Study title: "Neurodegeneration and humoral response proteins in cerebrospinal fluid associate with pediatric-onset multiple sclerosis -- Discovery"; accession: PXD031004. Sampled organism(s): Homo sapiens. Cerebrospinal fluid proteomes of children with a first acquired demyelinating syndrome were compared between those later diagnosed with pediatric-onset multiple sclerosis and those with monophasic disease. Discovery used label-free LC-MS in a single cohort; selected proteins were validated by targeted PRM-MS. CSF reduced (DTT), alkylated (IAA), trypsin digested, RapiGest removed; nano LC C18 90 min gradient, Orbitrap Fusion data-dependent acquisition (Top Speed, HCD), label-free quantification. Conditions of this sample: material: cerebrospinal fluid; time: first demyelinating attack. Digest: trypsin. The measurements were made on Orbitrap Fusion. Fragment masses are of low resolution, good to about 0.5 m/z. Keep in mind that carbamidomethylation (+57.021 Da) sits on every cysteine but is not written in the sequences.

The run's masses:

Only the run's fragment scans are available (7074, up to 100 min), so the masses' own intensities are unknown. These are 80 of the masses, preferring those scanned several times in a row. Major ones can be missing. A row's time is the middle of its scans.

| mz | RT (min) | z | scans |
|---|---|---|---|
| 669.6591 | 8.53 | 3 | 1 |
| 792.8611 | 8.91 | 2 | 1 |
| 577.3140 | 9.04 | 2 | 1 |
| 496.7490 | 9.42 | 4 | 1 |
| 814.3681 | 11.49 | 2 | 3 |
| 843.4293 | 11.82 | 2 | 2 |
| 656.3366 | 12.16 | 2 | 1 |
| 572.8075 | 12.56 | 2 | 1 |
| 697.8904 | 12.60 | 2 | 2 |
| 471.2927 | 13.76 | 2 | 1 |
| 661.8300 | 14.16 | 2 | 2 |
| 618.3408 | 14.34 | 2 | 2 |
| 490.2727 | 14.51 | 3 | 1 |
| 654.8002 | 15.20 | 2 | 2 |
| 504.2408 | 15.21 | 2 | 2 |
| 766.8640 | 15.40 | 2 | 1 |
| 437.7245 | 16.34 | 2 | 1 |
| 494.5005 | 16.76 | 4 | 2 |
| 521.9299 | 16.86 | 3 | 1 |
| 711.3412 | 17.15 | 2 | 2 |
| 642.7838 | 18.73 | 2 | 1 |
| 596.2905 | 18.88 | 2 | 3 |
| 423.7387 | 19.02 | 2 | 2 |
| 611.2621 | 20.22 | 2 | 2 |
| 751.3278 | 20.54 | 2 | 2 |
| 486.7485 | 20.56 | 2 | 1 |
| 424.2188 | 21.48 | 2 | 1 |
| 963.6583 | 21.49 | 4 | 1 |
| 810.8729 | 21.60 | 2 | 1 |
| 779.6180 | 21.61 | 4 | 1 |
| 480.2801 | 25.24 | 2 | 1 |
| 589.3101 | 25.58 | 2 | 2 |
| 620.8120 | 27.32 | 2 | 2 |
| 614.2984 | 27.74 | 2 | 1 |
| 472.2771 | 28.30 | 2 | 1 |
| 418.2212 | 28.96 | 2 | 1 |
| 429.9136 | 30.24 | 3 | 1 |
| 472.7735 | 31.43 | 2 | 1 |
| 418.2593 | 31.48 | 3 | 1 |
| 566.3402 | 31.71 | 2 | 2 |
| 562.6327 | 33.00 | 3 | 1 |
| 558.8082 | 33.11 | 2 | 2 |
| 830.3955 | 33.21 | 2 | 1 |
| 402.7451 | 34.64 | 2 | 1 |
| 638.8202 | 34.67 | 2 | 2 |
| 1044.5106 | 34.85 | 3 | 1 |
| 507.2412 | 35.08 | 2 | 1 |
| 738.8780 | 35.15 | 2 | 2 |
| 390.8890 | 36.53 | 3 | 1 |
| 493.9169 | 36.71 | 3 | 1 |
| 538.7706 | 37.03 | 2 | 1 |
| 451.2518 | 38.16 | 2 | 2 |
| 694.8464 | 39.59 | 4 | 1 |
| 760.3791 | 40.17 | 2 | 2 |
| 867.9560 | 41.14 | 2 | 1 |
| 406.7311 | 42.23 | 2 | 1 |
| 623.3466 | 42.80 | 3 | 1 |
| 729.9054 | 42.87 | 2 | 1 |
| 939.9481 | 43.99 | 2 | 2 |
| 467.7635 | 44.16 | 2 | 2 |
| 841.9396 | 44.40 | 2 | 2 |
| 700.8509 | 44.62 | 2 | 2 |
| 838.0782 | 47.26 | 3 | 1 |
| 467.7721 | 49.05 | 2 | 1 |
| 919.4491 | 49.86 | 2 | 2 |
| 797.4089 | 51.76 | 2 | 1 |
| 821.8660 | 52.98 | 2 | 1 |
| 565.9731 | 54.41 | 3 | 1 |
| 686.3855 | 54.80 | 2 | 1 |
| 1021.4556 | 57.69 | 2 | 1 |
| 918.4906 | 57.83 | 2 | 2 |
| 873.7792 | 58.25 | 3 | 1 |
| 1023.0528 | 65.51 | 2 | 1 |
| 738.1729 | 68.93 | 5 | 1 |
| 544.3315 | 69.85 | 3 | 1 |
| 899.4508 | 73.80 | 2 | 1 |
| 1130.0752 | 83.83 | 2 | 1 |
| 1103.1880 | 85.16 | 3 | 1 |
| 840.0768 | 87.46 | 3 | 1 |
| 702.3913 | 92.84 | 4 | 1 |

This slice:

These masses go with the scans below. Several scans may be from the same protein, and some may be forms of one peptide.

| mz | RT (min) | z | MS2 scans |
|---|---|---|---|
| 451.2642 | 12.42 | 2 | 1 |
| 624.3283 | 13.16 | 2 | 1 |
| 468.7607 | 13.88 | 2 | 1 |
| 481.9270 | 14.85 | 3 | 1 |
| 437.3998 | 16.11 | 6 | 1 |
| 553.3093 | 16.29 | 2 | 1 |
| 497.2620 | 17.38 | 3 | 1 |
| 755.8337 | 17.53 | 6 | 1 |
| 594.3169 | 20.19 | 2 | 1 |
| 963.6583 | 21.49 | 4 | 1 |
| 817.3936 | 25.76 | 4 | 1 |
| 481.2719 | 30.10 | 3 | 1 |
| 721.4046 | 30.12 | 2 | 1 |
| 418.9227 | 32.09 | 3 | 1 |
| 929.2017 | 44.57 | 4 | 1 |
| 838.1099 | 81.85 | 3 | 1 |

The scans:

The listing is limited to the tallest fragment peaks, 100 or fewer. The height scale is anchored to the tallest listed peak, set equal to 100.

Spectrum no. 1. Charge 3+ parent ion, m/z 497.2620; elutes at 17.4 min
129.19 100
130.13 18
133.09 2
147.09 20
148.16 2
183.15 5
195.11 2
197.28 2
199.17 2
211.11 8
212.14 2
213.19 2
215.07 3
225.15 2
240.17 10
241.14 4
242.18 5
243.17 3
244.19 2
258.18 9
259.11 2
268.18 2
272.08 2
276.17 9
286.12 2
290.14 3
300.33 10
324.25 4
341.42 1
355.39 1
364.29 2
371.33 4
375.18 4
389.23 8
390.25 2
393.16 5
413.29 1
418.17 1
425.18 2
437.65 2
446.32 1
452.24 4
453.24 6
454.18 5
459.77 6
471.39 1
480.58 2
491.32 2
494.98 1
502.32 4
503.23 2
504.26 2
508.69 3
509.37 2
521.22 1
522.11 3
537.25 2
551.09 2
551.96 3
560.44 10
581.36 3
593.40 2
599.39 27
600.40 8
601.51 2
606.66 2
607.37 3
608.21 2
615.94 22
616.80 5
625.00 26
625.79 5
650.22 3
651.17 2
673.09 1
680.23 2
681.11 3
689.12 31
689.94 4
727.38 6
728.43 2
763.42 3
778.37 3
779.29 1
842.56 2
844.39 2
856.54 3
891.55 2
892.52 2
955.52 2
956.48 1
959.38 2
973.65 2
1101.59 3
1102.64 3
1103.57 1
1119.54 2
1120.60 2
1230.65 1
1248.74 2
Labelled peaks: y1+ (147.09) | y9+ (1101.59) | y10+ (1248.74) | y10++ (625.00) | b3+ (389.23) | y1-H2O+ (129.19) | b10++ or y10-H2O++ (615.94) | b3+ iso1 (390.25)
Sequences that fit:
1. QLM[Oxidation]AQQ[Deamidated]ELDRIK (0.25)
2. GGSDGCKTPKLIEK (0.15)
3. QLM[Oxidation]AQ[Deamidated]QELDRIK (0.15)
4. anything else (0.45)
Source protein: Zinc finger homeobox protein 4 (ZFHX4, Q86UP3) (or a close relative), if the peptide is right

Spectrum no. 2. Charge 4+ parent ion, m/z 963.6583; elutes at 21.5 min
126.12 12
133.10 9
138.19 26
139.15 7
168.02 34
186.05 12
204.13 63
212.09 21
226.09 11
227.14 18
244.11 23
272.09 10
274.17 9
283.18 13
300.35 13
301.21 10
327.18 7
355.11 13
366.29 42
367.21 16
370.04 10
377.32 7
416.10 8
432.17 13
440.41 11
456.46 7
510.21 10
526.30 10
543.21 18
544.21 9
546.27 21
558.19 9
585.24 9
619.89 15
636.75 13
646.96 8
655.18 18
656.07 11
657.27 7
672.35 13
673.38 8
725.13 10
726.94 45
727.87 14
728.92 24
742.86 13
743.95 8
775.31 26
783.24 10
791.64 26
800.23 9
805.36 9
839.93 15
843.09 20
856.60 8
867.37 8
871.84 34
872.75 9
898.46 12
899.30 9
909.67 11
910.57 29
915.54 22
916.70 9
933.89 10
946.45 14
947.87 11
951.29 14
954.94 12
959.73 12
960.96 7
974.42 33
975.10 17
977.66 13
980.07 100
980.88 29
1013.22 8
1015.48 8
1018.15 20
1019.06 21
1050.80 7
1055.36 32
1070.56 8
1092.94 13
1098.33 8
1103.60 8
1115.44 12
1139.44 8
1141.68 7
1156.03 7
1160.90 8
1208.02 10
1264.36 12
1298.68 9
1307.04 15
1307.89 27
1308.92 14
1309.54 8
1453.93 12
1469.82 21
Labelled peaks: y3+ (432.17) | y4+ (546.27) | y6+ (775.31) | y9+ (1070.56) | y10++ (585.24) | y13++ (726.94) | y23++ (1307.04) | y23+++ (871.84) | y24+++ (909.67) | y26+++ (980.07) | b2+ (244.11) | b5+ (543.21) | b6+ (672.35) | b7+ (800.23) | b2-H2O+ (226.09) | b12-NH3+ (1309.54) | b17-H2O++ (933.89) | b5+ iso1 (544.21)
Sequences that fit:
1. DQGNQEQDPNISNGEEEEEKEPGEVGTHNDNQER (0.99)
Source protein: SPARC-like protein 1 (SPARCL1, Q14515)

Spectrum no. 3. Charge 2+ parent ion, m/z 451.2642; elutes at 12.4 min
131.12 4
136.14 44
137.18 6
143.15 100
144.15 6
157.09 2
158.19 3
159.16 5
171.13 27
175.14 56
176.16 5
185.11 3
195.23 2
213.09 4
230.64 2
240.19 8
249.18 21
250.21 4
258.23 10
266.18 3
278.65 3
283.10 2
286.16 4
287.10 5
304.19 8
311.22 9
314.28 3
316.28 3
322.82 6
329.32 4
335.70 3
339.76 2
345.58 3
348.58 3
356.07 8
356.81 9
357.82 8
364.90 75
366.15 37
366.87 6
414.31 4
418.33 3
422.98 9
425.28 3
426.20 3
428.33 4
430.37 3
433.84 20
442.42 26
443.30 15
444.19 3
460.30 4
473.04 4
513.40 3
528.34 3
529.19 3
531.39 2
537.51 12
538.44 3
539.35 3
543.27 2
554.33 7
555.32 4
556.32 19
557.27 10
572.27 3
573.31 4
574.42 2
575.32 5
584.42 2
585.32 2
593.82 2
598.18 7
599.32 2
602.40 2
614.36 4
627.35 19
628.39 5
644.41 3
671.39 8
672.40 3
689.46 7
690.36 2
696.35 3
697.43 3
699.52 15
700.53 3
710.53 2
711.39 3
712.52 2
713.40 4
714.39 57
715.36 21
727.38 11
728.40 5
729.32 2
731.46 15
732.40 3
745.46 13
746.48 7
Labelled peaks: y1+ (175.14) | y2+ (304.19) | y3+ (460.30) | y5+ (644.41) | y6+ (731.46) | y7++ (422.98) | b2+ (171.13) | b3+ (258.23) | b7+ (727.38) | y1-H2O+ (157.09) | y2-H2O+ (286.16) | y4-NH3+ (556.32) | y5-NH3+ (627.35) | y6-H2O+ (713.40) | y6-NH3+ (714.39) | b3-H2O+ (240.19) | b4-H2O+ (311.22) | a2+ (143.15) | y5-NH3+ iso1 (628.39) | y6-NH3+ iso1 (715.36) | b7+ iso1 (728.40) | y6+ iso1 (732.40)
Sequences that fit:
1. GLSAIRER (0.99)
Source protein: Apolipoprotein E (APOE, P02649)

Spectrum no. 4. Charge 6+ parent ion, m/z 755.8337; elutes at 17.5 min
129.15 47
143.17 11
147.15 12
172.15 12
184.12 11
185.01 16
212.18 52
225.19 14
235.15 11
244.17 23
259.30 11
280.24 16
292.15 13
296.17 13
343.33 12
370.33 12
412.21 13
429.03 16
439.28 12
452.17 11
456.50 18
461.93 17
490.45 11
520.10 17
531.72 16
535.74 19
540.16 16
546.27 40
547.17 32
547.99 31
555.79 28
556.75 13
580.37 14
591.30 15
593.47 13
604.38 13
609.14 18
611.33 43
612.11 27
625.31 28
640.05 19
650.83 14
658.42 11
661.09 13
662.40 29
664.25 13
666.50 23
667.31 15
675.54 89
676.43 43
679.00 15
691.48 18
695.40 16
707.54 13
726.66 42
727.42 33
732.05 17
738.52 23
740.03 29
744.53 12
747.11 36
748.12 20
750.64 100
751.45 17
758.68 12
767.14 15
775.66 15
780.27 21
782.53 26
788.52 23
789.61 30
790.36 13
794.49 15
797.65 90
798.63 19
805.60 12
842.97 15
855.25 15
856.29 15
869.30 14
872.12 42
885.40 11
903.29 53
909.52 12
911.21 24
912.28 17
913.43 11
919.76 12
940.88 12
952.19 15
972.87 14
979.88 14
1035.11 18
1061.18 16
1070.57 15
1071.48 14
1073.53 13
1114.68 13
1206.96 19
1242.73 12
Relative to scan 2, this peptide measures about 678.35 Da heavier. The peaks in common include that scan's y4+, y9+ and y23+++.
Labelled peaks: y4+ (546.27) | y5+ (661.09) | y9+ (1070.57) | y23+++ (872.12) | b2+ (225.19) | b7+ (794.49) | b8++ (461.93) | b9++ (490.45) | b11++ (611.33) | b13++ (740.03) | b14++ (797.65) | b16++ (903.29)
Sequences that fit:
1. HSQGLRDQGNQEQDPNISNGEEEEEKEPGEVGTHNDNQER (0.99)
Source protein: SPARC-like protein 1 (SPARCL1, Q14515)

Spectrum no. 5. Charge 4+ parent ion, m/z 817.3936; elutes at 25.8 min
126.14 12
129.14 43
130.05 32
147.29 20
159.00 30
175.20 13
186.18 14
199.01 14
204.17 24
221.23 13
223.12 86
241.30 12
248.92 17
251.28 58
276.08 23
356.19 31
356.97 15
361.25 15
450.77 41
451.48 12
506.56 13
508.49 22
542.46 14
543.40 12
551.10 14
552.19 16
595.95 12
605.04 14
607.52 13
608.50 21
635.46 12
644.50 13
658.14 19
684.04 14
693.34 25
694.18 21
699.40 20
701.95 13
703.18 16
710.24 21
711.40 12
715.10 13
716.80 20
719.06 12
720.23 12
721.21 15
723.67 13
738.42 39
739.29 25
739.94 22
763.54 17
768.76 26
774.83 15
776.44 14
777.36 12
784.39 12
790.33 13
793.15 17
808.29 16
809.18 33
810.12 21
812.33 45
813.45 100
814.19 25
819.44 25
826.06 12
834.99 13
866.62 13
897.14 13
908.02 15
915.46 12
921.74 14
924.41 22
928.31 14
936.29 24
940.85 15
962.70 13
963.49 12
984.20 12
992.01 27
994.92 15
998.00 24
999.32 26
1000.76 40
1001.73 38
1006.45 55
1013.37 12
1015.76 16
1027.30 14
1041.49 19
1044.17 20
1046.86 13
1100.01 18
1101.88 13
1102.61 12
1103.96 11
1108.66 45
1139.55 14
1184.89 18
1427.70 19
Labelled peaks: y1+ (147.29) | y2+ (276.08) | y5+ (635.46) | y6+ (763.54) | y7++ (450.77) | y14++ (793.15) | y17++ (936.29) | y18++ (1000.76) | y26+++ (1006.45) | b2+ (251.28) | b2++ (126.14) | b6+ (738.42) | b7+ (924.41) | b9+ (1139.55) | b18++ (1027.30) | y1-H2O+ (129.14) | b3-H2O+ (361.25) | a2+ (223.12) | imm(W) (159.00)
Sequences that fit:
1. HIQETEWQSQEGKTGLEAISNHKETEEK (0.99)
Source protein: SPARC-like protein 1 (SPARCL1, Q14515)

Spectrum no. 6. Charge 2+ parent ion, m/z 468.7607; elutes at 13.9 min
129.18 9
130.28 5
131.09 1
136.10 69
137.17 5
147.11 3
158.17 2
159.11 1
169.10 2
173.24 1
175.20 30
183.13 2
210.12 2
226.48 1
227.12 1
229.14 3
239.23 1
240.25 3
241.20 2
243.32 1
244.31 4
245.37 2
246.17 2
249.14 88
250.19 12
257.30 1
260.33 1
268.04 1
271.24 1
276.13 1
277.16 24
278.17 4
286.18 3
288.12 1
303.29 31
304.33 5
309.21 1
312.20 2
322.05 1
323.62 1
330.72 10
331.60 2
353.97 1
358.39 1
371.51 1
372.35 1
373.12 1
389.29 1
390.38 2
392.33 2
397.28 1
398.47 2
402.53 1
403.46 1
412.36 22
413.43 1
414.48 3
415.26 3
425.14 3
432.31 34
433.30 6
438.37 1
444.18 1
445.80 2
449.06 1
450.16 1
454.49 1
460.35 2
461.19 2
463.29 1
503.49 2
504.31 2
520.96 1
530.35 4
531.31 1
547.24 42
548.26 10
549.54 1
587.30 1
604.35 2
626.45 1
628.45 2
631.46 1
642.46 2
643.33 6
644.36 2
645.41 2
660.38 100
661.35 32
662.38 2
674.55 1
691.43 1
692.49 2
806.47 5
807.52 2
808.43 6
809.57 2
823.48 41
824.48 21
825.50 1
Labelled peaks: y1+ (175.20) | y2+ (303.29) | y3+ (432.31) | y4+ (547.24) | y5+ (660.38) | y5++ (330.72) | y6+ (823.48) | y6++ (412.36) | b2+ (277.16) | b3+ (390.38) | y2-NH3+ (286.18) | y4-NH3+ (530.35) | y5-NH3+ (643.33) | y6-NH3+ (806.47) | a2+ (249.14) | imm(Y) (136.10) | y3+ iso1 (433.30) | y4-NH3+ iso1 (531.31) | y4+ iso1 (548.26) | y5-NH3+ iso1 (644.36) | y5+ iso1 (661.35) | y6-NH3+ iso1 (807.52) | y6+ iso1 (824.48)
Sequences that fit:
1. IYLDEKR (0.95)
Source protein: SPARC-like protein 1 (SPARCL1, Q14515)

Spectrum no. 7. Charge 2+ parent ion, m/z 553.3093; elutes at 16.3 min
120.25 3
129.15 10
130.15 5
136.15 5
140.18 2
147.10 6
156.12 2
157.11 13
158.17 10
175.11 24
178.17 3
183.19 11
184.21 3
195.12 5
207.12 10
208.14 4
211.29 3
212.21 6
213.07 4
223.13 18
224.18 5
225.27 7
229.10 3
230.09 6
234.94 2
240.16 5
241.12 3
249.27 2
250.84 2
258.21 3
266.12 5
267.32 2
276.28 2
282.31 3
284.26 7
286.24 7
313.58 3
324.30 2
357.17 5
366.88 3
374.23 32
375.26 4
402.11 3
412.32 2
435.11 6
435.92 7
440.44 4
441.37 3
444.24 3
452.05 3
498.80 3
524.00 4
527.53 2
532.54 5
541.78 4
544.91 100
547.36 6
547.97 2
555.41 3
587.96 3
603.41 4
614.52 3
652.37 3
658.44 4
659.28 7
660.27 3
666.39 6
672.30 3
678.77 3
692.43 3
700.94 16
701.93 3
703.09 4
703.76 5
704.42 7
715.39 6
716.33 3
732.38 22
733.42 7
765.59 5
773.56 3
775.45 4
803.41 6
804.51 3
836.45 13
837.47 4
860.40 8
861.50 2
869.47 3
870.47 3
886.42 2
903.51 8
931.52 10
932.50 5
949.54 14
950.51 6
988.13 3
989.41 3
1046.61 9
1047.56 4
Labelled peaks: y1+ (175.11) | y4+ (374.23) | y6+ (666.39) | y8+ (836.45) | y9+ (949.54) | b5+ (603.41) | b6+ (732.38) | b7+ (803.41) | b8+ (860.40) | b9+ (931.52) | y1-H2O+ (157.11) | y2-NH3+ (229.10) | y4-NH3+ (357.17) | b3-NH3+ (324.30) | b6-NH3+ (715.39) | a1+ (129.15) | a4+ (412.32) | a9+ (903.51) | imm(Y) (136.15) | y4+ iso1 (375.26) | b6-NH3+ iso1 (716.33) | b6+ iso1 (733.42) | b7+ iso1 (804.51) | y8+ iso1 (837.47) | b8+ iso1 (861.50) | y9+ iso1 (950.51)
Sequences that fit:
1. RLAVYQ[Deamidated]AGAR (0.99)
Source protein: Apolipoprotein E (APOE, P02649)

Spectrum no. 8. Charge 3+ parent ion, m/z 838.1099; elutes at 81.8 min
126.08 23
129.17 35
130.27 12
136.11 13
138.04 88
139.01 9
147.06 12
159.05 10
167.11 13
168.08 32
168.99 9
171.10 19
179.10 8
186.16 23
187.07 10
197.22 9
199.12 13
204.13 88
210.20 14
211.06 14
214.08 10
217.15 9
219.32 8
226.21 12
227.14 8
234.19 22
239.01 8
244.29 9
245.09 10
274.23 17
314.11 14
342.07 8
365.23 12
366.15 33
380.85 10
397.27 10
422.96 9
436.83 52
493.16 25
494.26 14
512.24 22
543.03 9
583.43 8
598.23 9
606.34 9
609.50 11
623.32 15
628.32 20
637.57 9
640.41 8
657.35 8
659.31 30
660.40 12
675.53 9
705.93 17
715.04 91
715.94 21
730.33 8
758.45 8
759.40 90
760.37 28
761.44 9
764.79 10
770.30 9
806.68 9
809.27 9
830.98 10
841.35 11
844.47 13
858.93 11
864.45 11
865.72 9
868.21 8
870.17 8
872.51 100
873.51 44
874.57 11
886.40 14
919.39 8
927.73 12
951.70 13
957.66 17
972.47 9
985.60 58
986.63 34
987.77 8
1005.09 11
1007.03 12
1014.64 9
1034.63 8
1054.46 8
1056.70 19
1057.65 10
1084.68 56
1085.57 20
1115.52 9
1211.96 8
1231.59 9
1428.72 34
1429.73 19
Labelled peaks: y1+ (147.06) | y2+ (234.19) | y3+ (365.23) | y4+ (512.24) | y5+ (659.31) | y7+ (886.40) | y8+ (1014.64) | y9+ (1115.52) | y12+ (1428.72) | y12++ (715.04) | b2++ (136.11) | b5+ (628.32) | b6+ (759.40) | b7+ (872.51) | b7++ (436.83) | b8+ (985.60) | b9+ (1084.68) | b9++ (543.03) | b16++ (927.73) | y1-H2O+ (129.17) | y2-NH3+ (217.15) | a7+ (844.47) | a9+ (1056.70) | y5+ iso1 (660.40) | b6+ iso1 (760.37) | b7+ iso1 (873.51) | b8+ iso1 (986.63) | b9+ iso1 (1085.57) | y12+ iso1 (1429.73)
Sequences that fit:
1. NRPFLMIIVPTDTQNIFFMSK (0.99)
Source protein: Alpha-1-antichymotrypsin (SERPINA3, P01011)

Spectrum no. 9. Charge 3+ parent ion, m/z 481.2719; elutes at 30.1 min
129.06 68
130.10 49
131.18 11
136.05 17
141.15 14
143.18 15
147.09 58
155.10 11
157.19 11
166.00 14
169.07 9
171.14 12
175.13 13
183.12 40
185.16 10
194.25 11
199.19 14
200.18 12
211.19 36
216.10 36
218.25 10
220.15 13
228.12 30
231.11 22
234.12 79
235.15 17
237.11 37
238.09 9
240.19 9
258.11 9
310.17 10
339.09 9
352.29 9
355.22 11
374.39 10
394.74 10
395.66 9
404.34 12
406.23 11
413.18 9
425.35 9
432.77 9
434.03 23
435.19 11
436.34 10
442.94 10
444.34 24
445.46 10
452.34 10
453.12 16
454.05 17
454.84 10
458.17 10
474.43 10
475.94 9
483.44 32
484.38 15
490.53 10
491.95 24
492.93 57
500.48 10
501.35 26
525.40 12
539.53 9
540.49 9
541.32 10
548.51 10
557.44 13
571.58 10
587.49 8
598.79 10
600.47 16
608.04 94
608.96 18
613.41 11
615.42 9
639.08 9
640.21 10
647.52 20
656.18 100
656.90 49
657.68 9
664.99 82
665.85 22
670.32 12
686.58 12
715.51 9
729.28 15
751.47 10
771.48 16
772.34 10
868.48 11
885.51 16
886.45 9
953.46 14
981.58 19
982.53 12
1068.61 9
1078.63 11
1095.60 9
Labelled peaks: y1+ (147.09) | y2+ (234.12) | y4+ (444.34) | y5+ (501.35) | y9++ (492.93) | y10++ (557.44) | y11++ (608.04) | y12++ (664.99) | b2+ (228.12) | b4+ (458.17) | b10+ (1095.60) | y1-H2O+ (129.06) | y2-H2O+ (216.10) | b10++ or y10-H2O++ (548.51) | y4+ iso1 (445.46)
Sequences that fit:
1. LNTEIRDVGPLSK (0.99)
Source protein: Ephrin type-A receptor 4 (EPHA4, P54764)

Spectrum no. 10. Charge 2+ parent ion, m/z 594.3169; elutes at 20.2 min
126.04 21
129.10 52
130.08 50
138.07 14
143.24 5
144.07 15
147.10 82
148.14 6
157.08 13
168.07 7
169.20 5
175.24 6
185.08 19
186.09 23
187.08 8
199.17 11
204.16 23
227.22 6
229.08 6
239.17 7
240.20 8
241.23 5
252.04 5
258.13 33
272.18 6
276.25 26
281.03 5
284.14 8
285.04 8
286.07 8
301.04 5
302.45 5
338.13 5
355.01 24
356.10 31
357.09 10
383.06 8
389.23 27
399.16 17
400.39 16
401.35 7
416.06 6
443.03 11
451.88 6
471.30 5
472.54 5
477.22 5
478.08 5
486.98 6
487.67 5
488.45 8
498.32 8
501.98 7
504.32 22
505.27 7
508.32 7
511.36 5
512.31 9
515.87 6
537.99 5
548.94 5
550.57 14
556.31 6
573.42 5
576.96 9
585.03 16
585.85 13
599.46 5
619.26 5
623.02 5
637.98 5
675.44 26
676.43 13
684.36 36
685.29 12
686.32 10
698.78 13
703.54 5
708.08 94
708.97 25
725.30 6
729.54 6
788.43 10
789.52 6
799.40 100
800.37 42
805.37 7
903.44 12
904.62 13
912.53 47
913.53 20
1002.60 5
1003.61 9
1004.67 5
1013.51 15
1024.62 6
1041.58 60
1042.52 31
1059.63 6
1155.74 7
Labelled peaks: y1+ (147.10) | y2+ (276.25) | y3+ (389.23) | y4+ (504.32) | y5+ (619.26) | y7+ (805.37) | b2+ (227.22) | b4+ (498.32) | b6+ (684.36) | b7+ (799.40) | b8+ (912.53) | b9+ (1041.58) | y1-H2O+ (129.10) | y2-H2O+ (258.13) | a2+ (199.17) | a9+ (1013.51) | y4+ iso1 (505.27) | b6+ iso1 (685.29) | b7+ iso1 (800.37) | b8+ iso1 (913.53) | b9+ iso1 (1042.52)
Sequences that fit:
1. LLRDADDLQ[Deamidated]K (0.99)
Source protein: Apolipoprotein E (APOE, P02649)

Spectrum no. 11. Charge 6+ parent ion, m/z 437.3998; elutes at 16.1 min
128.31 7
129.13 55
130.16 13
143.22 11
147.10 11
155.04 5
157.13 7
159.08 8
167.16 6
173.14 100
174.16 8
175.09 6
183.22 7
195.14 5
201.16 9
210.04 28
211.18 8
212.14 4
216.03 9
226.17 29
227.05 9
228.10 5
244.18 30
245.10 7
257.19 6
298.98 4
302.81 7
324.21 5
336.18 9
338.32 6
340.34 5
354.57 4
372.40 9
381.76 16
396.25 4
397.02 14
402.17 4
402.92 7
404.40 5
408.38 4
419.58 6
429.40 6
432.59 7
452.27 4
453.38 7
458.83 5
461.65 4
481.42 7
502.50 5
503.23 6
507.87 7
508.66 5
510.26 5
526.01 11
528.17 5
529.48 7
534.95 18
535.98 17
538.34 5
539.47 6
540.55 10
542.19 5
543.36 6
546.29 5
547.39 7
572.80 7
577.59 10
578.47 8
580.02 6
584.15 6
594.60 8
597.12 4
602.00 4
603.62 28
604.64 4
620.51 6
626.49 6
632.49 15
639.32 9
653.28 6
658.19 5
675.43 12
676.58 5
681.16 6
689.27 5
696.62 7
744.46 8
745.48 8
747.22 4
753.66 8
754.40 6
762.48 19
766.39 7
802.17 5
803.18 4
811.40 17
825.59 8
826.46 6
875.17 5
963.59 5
Labelled peaks: y1+ (147.10) | y2+ (244.18) | y3+ (372.40) | y9++ (603.62) | y13++ (811.40) | b2+ (201.16) | y1-H2O+ (129.13) | y2-H2O+ (226.17) | a2+ (173.14) | y12++ or y6+ (753.66) | imm(W) (159.08)
Sequences that fit:
1. SLNEEAVKKDNSVHWERPQKPK (0.99)
Source protein: Alpha-2-macroglobulin (A2M, P01023)

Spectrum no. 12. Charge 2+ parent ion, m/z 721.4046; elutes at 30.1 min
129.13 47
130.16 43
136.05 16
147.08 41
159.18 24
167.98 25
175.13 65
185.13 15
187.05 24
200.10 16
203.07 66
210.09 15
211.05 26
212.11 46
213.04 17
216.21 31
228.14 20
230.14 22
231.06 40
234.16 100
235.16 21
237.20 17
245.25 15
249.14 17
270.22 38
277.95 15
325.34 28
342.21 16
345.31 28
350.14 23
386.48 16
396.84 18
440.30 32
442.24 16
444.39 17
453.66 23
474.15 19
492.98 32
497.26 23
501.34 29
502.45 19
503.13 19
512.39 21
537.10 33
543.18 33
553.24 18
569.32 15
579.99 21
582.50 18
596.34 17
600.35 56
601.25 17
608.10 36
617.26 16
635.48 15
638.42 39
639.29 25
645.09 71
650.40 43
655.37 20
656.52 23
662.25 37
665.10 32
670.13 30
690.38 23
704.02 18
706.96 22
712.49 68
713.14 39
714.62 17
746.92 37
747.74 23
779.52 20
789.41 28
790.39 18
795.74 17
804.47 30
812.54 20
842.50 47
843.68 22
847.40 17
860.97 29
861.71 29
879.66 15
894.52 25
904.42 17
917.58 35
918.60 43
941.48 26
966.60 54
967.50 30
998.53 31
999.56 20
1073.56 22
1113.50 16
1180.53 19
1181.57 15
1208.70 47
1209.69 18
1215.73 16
Same neutral mass as scan 9, in a different charge state and at about the same time. The peaks in common include scan 9's b2+, y1+, y2+, y4+, y5+, y9++, y11++ and y12++.
Labelled peaks: y1+ (147.08) | y2+ (234.16) | y4+ (444.39) | y5+ (501.34) | y6+ (600.35) | y9++ (492.98) | y10+ (1113.50) | y11++ (608.10) | y12++ (665.10) | b2+ (228.14) | b7+ (842.50) | b8+ (941.48) | b9+ (998.53) | b11+ (1208.70) | y1-H2O+ (129.13) | b2-H2O+ (210.09) | b2-NH3+ (211.05) | b4-H2O+ (440.30) | b5-H2O+ (553.24) | a2+ (200.10) | prec-H2O++ (712.49) | y6+ iso1 (601.25) | b7+ iso1 (843.68) | b9+ iso1 (999.56) | b11+ iso1 (1209.69)
Sequences that fit:
1. LNTEIRDVGPLSK (0.99)
Source protein: Ephrin type-A receptor 4 (EPHA4, P54764)

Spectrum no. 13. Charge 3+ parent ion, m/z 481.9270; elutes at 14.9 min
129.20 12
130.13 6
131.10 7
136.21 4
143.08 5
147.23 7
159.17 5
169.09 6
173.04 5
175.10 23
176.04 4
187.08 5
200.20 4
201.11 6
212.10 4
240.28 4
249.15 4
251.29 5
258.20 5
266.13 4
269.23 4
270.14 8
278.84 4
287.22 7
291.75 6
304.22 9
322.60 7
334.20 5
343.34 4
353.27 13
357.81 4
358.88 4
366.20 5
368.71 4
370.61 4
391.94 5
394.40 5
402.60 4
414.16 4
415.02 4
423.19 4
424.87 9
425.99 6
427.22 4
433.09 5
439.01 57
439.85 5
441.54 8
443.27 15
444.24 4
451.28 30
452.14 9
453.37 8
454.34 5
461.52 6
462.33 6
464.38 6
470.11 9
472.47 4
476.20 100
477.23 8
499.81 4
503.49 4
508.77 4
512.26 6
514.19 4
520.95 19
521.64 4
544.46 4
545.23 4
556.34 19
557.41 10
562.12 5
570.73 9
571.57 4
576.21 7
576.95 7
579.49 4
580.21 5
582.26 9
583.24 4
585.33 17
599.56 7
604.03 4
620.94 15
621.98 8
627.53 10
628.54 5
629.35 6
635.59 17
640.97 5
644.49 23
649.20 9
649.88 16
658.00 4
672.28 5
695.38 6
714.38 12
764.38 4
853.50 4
Against scan 3, the neutral mass is about 542.25 Da heavier. Recurring here: that scan's y1+, y2+ and y5+.
Labelled peaks: y1+ (175.10) | y2+ (304.22) | y5+ (644.49) | y8++ (451.28) | y9+++ (353.27) | y12+++ (439.01) | b2+ (187.08) | b3+ (258.20) | b11++ (570.73) | b12++ (635.59) | y3-NH3+ (443.27) | y4-NH3+ (556.34) | b6-H2O+ (582.26) | prec-H2O+++ (476.20) | y3-NH3+ iso1 (444.24) | b6-H2O+ iso1 (583.24)
Sequences that fit:
1. EGAERGLSAIRER (0.99)
Source protein: Apolipoprotein E (APOE, P02649)

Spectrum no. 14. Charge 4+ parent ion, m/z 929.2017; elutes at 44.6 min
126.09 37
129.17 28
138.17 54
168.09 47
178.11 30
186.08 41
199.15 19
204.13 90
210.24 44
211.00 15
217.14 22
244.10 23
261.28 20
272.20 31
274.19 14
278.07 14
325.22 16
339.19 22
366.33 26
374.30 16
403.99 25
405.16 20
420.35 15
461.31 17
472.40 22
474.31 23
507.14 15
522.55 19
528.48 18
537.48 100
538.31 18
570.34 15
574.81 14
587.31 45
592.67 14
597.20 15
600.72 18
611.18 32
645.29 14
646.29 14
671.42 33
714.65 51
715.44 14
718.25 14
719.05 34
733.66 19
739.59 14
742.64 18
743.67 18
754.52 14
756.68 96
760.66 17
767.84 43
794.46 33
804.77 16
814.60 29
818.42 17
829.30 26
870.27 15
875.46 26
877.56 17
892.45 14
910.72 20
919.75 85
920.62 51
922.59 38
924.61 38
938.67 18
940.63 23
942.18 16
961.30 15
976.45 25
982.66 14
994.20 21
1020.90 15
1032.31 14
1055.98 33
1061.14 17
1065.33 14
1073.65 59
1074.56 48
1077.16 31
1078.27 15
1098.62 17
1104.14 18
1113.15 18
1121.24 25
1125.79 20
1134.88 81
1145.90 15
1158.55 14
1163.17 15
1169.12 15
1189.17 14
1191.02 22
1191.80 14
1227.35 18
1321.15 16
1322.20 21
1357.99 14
Labelled peaks: y4+ (474.31) | y6+ (645.29) | y8+ (875.46) | y9+ (976.45) | y10+ (1073.65) | y10++ (537.48) | b5+ (472.40) | b20+++ (719.05) | b21++ (1134.88) | b22++ (1191.02) | b22+++ (794.46) | b24++ (1321.15) | y5-H2O+ (570.34) | b21-H2O++ (1125.79) | a3+ (244.10) | y2+ or b3+ (272.20) | y10+ iso1 (1074.56)
Sequences that fit:
1. TGLEAISNHKETEEKTVSEALLMEPTDDGNTTPR (0.90)
Source protein: SPARC-like protein 1 (SPARCL1, Q14515)

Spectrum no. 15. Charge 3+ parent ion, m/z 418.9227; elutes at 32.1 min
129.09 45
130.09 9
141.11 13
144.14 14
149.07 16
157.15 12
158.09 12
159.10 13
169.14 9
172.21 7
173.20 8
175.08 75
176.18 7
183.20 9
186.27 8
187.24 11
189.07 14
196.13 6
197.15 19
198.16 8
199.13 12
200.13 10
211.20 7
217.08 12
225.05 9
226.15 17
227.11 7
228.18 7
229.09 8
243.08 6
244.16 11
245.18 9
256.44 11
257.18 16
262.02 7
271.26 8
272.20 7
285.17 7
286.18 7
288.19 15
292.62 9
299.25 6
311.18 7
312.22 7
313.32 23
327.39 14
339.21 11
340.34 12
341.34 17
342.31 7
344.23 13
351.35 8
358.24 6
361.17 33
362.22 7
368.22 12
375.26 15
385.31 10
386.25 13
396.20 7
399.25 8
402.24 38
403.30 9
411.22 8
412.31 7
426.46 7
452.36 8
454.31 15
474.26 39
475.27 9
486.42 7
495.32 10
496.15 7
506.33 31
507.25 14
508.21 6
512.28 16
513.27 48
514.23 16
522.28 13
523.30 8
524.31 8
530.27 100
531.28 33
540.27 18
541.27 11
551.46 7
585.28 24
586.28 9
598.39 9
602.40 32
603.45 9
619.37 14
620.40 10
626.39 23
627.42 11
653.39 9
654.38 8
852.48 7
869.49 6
Labelled peaks: y1+ (175.08) | y2+ (288.19) | y3+ (402.24) | y4+ (530.27) | y1-NH3+ (158.09) | y4-H2O+ (512.28) | y3+ iso1 (403.30) | y4+ iso1 (531.28)
Sequences that fit:
1. QLQLELKNLR (0.99)
Source protein: Coronin-2B (CORO2B, Q9UQ03)

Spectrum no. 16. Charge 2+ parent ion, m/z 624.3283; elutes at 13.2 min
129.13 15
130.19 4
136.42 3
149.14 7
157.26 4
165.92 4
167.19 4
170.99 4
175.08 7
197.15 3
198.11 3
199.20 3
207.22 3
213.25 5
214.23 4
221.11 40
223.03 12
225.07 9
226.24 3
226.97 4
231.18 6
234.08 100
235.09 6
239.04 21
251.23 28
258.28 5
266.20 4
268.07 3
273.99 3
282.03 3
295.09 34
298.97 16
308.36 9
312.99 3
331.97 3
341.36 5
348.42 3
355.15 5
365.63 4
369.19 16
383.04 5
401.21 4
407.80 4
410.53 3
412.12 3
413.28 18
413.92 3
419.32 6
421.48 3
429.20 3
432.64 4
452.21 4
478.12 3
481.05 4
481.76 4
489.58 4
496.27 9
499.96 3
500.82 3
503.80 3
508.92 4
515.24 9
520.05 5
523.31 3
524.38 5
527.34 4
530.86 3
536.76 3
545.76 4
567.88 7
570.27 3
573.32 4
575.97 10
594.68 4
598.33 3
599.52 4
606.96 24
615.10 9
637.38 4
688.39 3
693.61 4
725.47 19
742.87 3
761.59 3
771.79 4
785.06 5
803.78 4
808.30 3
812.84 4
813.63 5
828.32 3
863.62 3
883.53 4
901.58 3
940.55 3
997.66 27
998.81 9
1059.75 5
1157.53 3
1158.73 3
Labelled peaks: y1+ (175.08) | y4+ (515.24) | y6+ (725.47) | y8+ (883.53) | y10+ (997.66) | b2+ (251.23) | b3+ (308.36) | b5+ (452.21) | b6+ (523.31) | y3-NH3+ (401.21) | a2+ (223.03) | prec-H2O++ (615.10) | y10+ iso1 (998.81)
Sequences that fit:
1. LHGGSAPLPQDR (0.99)
Source protein: Sortilin-related receptor (SORL1, Q92673)

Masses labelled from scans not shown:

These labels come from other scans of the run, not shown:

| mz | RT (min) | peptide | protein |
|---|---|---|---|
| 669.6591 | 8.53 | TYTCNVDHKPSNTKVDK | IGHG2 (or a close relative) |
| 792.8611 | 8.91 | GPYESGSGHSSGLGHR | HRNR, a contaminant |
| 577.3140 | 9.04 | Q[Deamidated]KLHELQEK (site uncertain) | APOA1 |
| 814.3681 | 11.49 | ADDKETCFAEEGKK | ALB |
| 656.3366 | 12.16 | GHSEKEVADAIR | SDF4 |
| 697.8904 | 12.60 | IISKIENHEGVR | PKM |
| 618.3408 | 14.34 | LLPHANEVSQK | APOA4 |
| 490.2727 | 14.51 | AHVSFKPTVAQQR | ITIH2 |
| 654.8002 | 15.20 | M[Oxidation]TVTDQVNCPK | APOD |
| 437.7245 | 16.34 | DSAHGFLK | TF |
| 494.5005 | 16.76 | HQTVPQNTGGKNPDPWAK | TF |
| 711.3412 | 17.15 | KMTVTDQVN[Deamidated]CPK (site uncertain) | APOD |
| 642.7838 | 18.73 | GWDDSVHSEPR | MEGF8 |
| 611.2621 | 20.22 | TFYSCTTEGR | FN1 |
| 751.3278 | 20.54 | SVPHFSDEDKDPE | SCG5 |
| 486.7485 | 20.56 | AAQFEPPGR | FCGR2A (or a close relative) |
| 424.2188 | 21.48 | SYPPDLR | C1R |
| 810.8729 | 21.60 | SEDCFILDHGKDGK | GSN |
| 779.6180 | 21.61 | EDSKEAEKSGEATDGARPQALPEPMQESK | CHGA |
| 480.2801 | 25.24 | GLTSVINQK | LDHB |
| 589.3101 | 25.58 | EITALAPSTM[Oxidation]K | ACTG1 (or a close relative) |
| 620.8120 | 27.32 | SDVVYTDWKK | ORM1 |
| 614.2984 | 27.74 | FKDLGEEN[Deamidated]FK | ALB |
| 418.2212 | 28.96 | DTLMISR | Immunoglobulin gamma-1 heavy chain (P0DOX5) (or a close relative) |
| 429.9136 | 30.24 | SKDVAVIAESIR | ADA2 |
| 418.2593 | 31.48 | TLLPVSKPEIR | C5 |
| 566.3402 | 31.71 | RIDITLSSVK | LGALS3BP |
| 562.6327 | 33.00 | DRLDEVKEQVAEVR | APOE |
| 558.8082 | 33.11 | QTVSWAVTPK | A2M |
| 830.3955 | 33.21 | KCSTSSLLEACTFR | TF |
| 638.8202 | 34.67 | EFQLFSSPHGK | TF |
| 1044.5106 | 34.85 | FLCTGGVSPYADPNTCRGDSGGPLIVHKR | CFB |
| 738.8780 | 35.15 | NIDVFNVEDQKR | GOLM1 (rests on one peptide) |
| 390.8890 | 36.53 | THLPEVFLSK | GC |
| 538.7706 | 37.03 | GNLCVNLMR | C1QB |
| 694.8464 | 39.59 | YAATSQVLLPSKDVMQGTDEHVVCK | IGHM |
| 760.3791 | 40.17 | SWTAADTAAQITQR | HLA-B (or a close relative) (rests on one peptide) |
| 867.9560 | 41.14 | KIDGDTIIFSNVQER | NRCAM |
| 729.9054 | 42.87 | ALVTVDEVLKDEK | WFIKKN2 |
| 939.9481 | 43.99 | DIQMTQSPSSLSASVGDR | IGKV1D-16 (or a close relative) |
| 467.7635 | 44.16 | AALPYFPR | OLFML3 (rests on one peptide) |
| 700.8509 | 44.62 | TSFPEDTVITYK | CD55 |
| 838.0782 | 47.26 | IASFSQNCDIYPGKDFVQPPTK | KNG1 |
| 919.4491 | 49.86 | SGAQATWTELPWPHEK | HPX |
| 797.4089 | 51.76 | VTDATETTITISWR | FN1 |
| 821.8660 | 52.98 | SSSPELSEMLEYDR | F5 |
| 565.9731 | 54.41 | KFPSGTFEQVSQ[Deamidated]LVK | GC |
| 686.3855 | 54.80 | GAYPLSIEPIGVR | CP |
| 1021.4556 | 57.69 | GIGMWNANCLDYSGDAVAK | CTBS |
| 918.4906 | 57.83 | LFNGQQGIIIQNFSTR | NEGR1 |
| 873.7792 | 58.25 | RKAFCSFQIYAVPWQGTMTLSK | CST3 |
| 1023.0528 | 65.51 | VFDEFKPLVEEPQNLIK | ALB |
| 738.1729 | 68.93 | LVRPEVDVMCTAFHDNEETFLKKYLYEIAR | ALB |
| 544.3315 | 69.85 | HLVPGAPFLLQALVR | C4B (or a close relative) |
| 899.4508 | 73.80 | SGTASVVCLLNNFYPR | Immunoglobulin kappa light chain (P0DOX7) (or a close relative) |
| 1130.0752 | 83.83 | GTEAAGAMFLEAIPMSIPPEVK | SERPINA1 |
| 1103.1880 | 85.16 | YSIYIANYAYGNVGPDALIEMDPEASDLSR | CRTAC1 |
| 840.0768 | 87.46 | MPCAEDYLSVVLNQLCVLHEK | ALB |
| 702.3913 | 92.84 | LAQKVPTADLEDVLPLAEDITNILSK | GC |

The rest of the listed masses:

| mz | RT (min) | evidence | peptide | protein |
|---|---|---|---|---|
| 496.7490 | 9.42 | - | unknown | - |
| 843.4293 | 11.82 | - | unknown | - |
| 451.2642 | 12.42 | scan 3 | GLSAIRER | APOE |
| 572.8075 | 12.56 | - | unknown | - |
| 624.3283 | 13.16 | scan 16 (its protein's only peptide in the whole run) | LHGGSAPLPQDR | SORL1 (rests on one peptide) |
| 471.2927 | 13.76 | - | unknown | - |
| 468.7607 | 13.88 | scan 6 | IYLDEKR | SPARCL1 |
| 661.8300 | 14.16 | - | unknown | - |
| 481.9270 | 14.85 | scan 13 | EGAERGLSAIRER | APOE |
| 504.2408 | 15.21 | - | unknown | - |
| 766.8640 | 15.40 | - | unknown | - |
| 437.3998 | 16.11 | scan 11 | SLNEEAVKKDNSVHWERPQKPK | A2M |
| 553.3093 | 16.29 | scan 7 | RLAVYQ[Deamidated]AGAR | APOE |
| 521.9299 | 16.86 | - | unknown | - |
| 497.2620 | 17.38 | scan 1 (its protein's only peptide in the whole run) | QLM[Oxidation]AQQ[Deamidated]ELDRIK (only a guess) | ZFHX4 (or a close relative), if the peptide is right (rests on one peptide) |
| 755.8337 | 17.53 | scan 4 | HSQGLRDQGNQEQDPNISNGEEEEEKEPGEVGTHNDNQER | SPARCL1 |
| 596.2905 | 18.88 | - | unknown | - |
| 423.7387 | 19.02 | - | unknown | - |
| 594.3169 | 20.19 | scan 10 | LLRDADDLQ[Deamidated]K | APOE |
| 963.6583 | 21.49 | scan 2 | DQGNQEQDPNISNGEEEEEKEPGEVGTHNDNQER | SPARCL1 |
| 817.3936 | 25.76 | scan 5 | HIQETEWQSQEGKTGLEAISNHKETEEK | SPARCL1 |
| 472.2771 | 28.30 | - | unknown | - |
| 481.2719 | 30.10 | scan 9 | LNTEIRDVGPLSK | EPHA4 |
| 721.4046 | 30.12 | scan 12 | LNTEIRDVGPLSK | EPHA4 |
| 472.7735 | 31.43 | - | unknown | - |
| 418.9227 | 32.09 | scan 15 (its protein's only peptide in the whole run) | QLQLELKNLR | CORO2B (rests on one peptide) |
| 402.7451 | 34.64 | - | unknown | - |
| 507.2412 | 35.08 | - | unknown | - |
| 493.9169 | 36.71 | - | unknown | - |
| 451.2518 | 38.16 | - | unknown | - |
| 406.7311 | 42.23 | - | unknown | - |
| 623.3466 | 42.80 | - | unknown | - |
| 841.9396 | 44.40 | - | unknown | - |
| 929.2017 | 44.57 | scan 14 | TGLEAISNHKETEEKTVSEALLMEPTDDGNTTPR | SPARCL1 |
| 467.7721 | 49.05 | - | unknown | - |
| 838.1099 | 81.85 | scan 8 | NRPFLMIIVPTDTQNIFFMSK | SERPINA3 |

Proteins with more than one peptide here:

- Scans 2, 4, 5, 6 and 14: 5 peptides of SPARC-like protein 1 (SPARCL1, Q14515). These scans cover residues 181-220, 287-333 and 560-566 of its 664 residues.
- Scans 3, 7, 10 and 13: 4 peptides of Apolipoprotein E (APOE, P02649). These scans cover residues 166-198 of its 317 residues.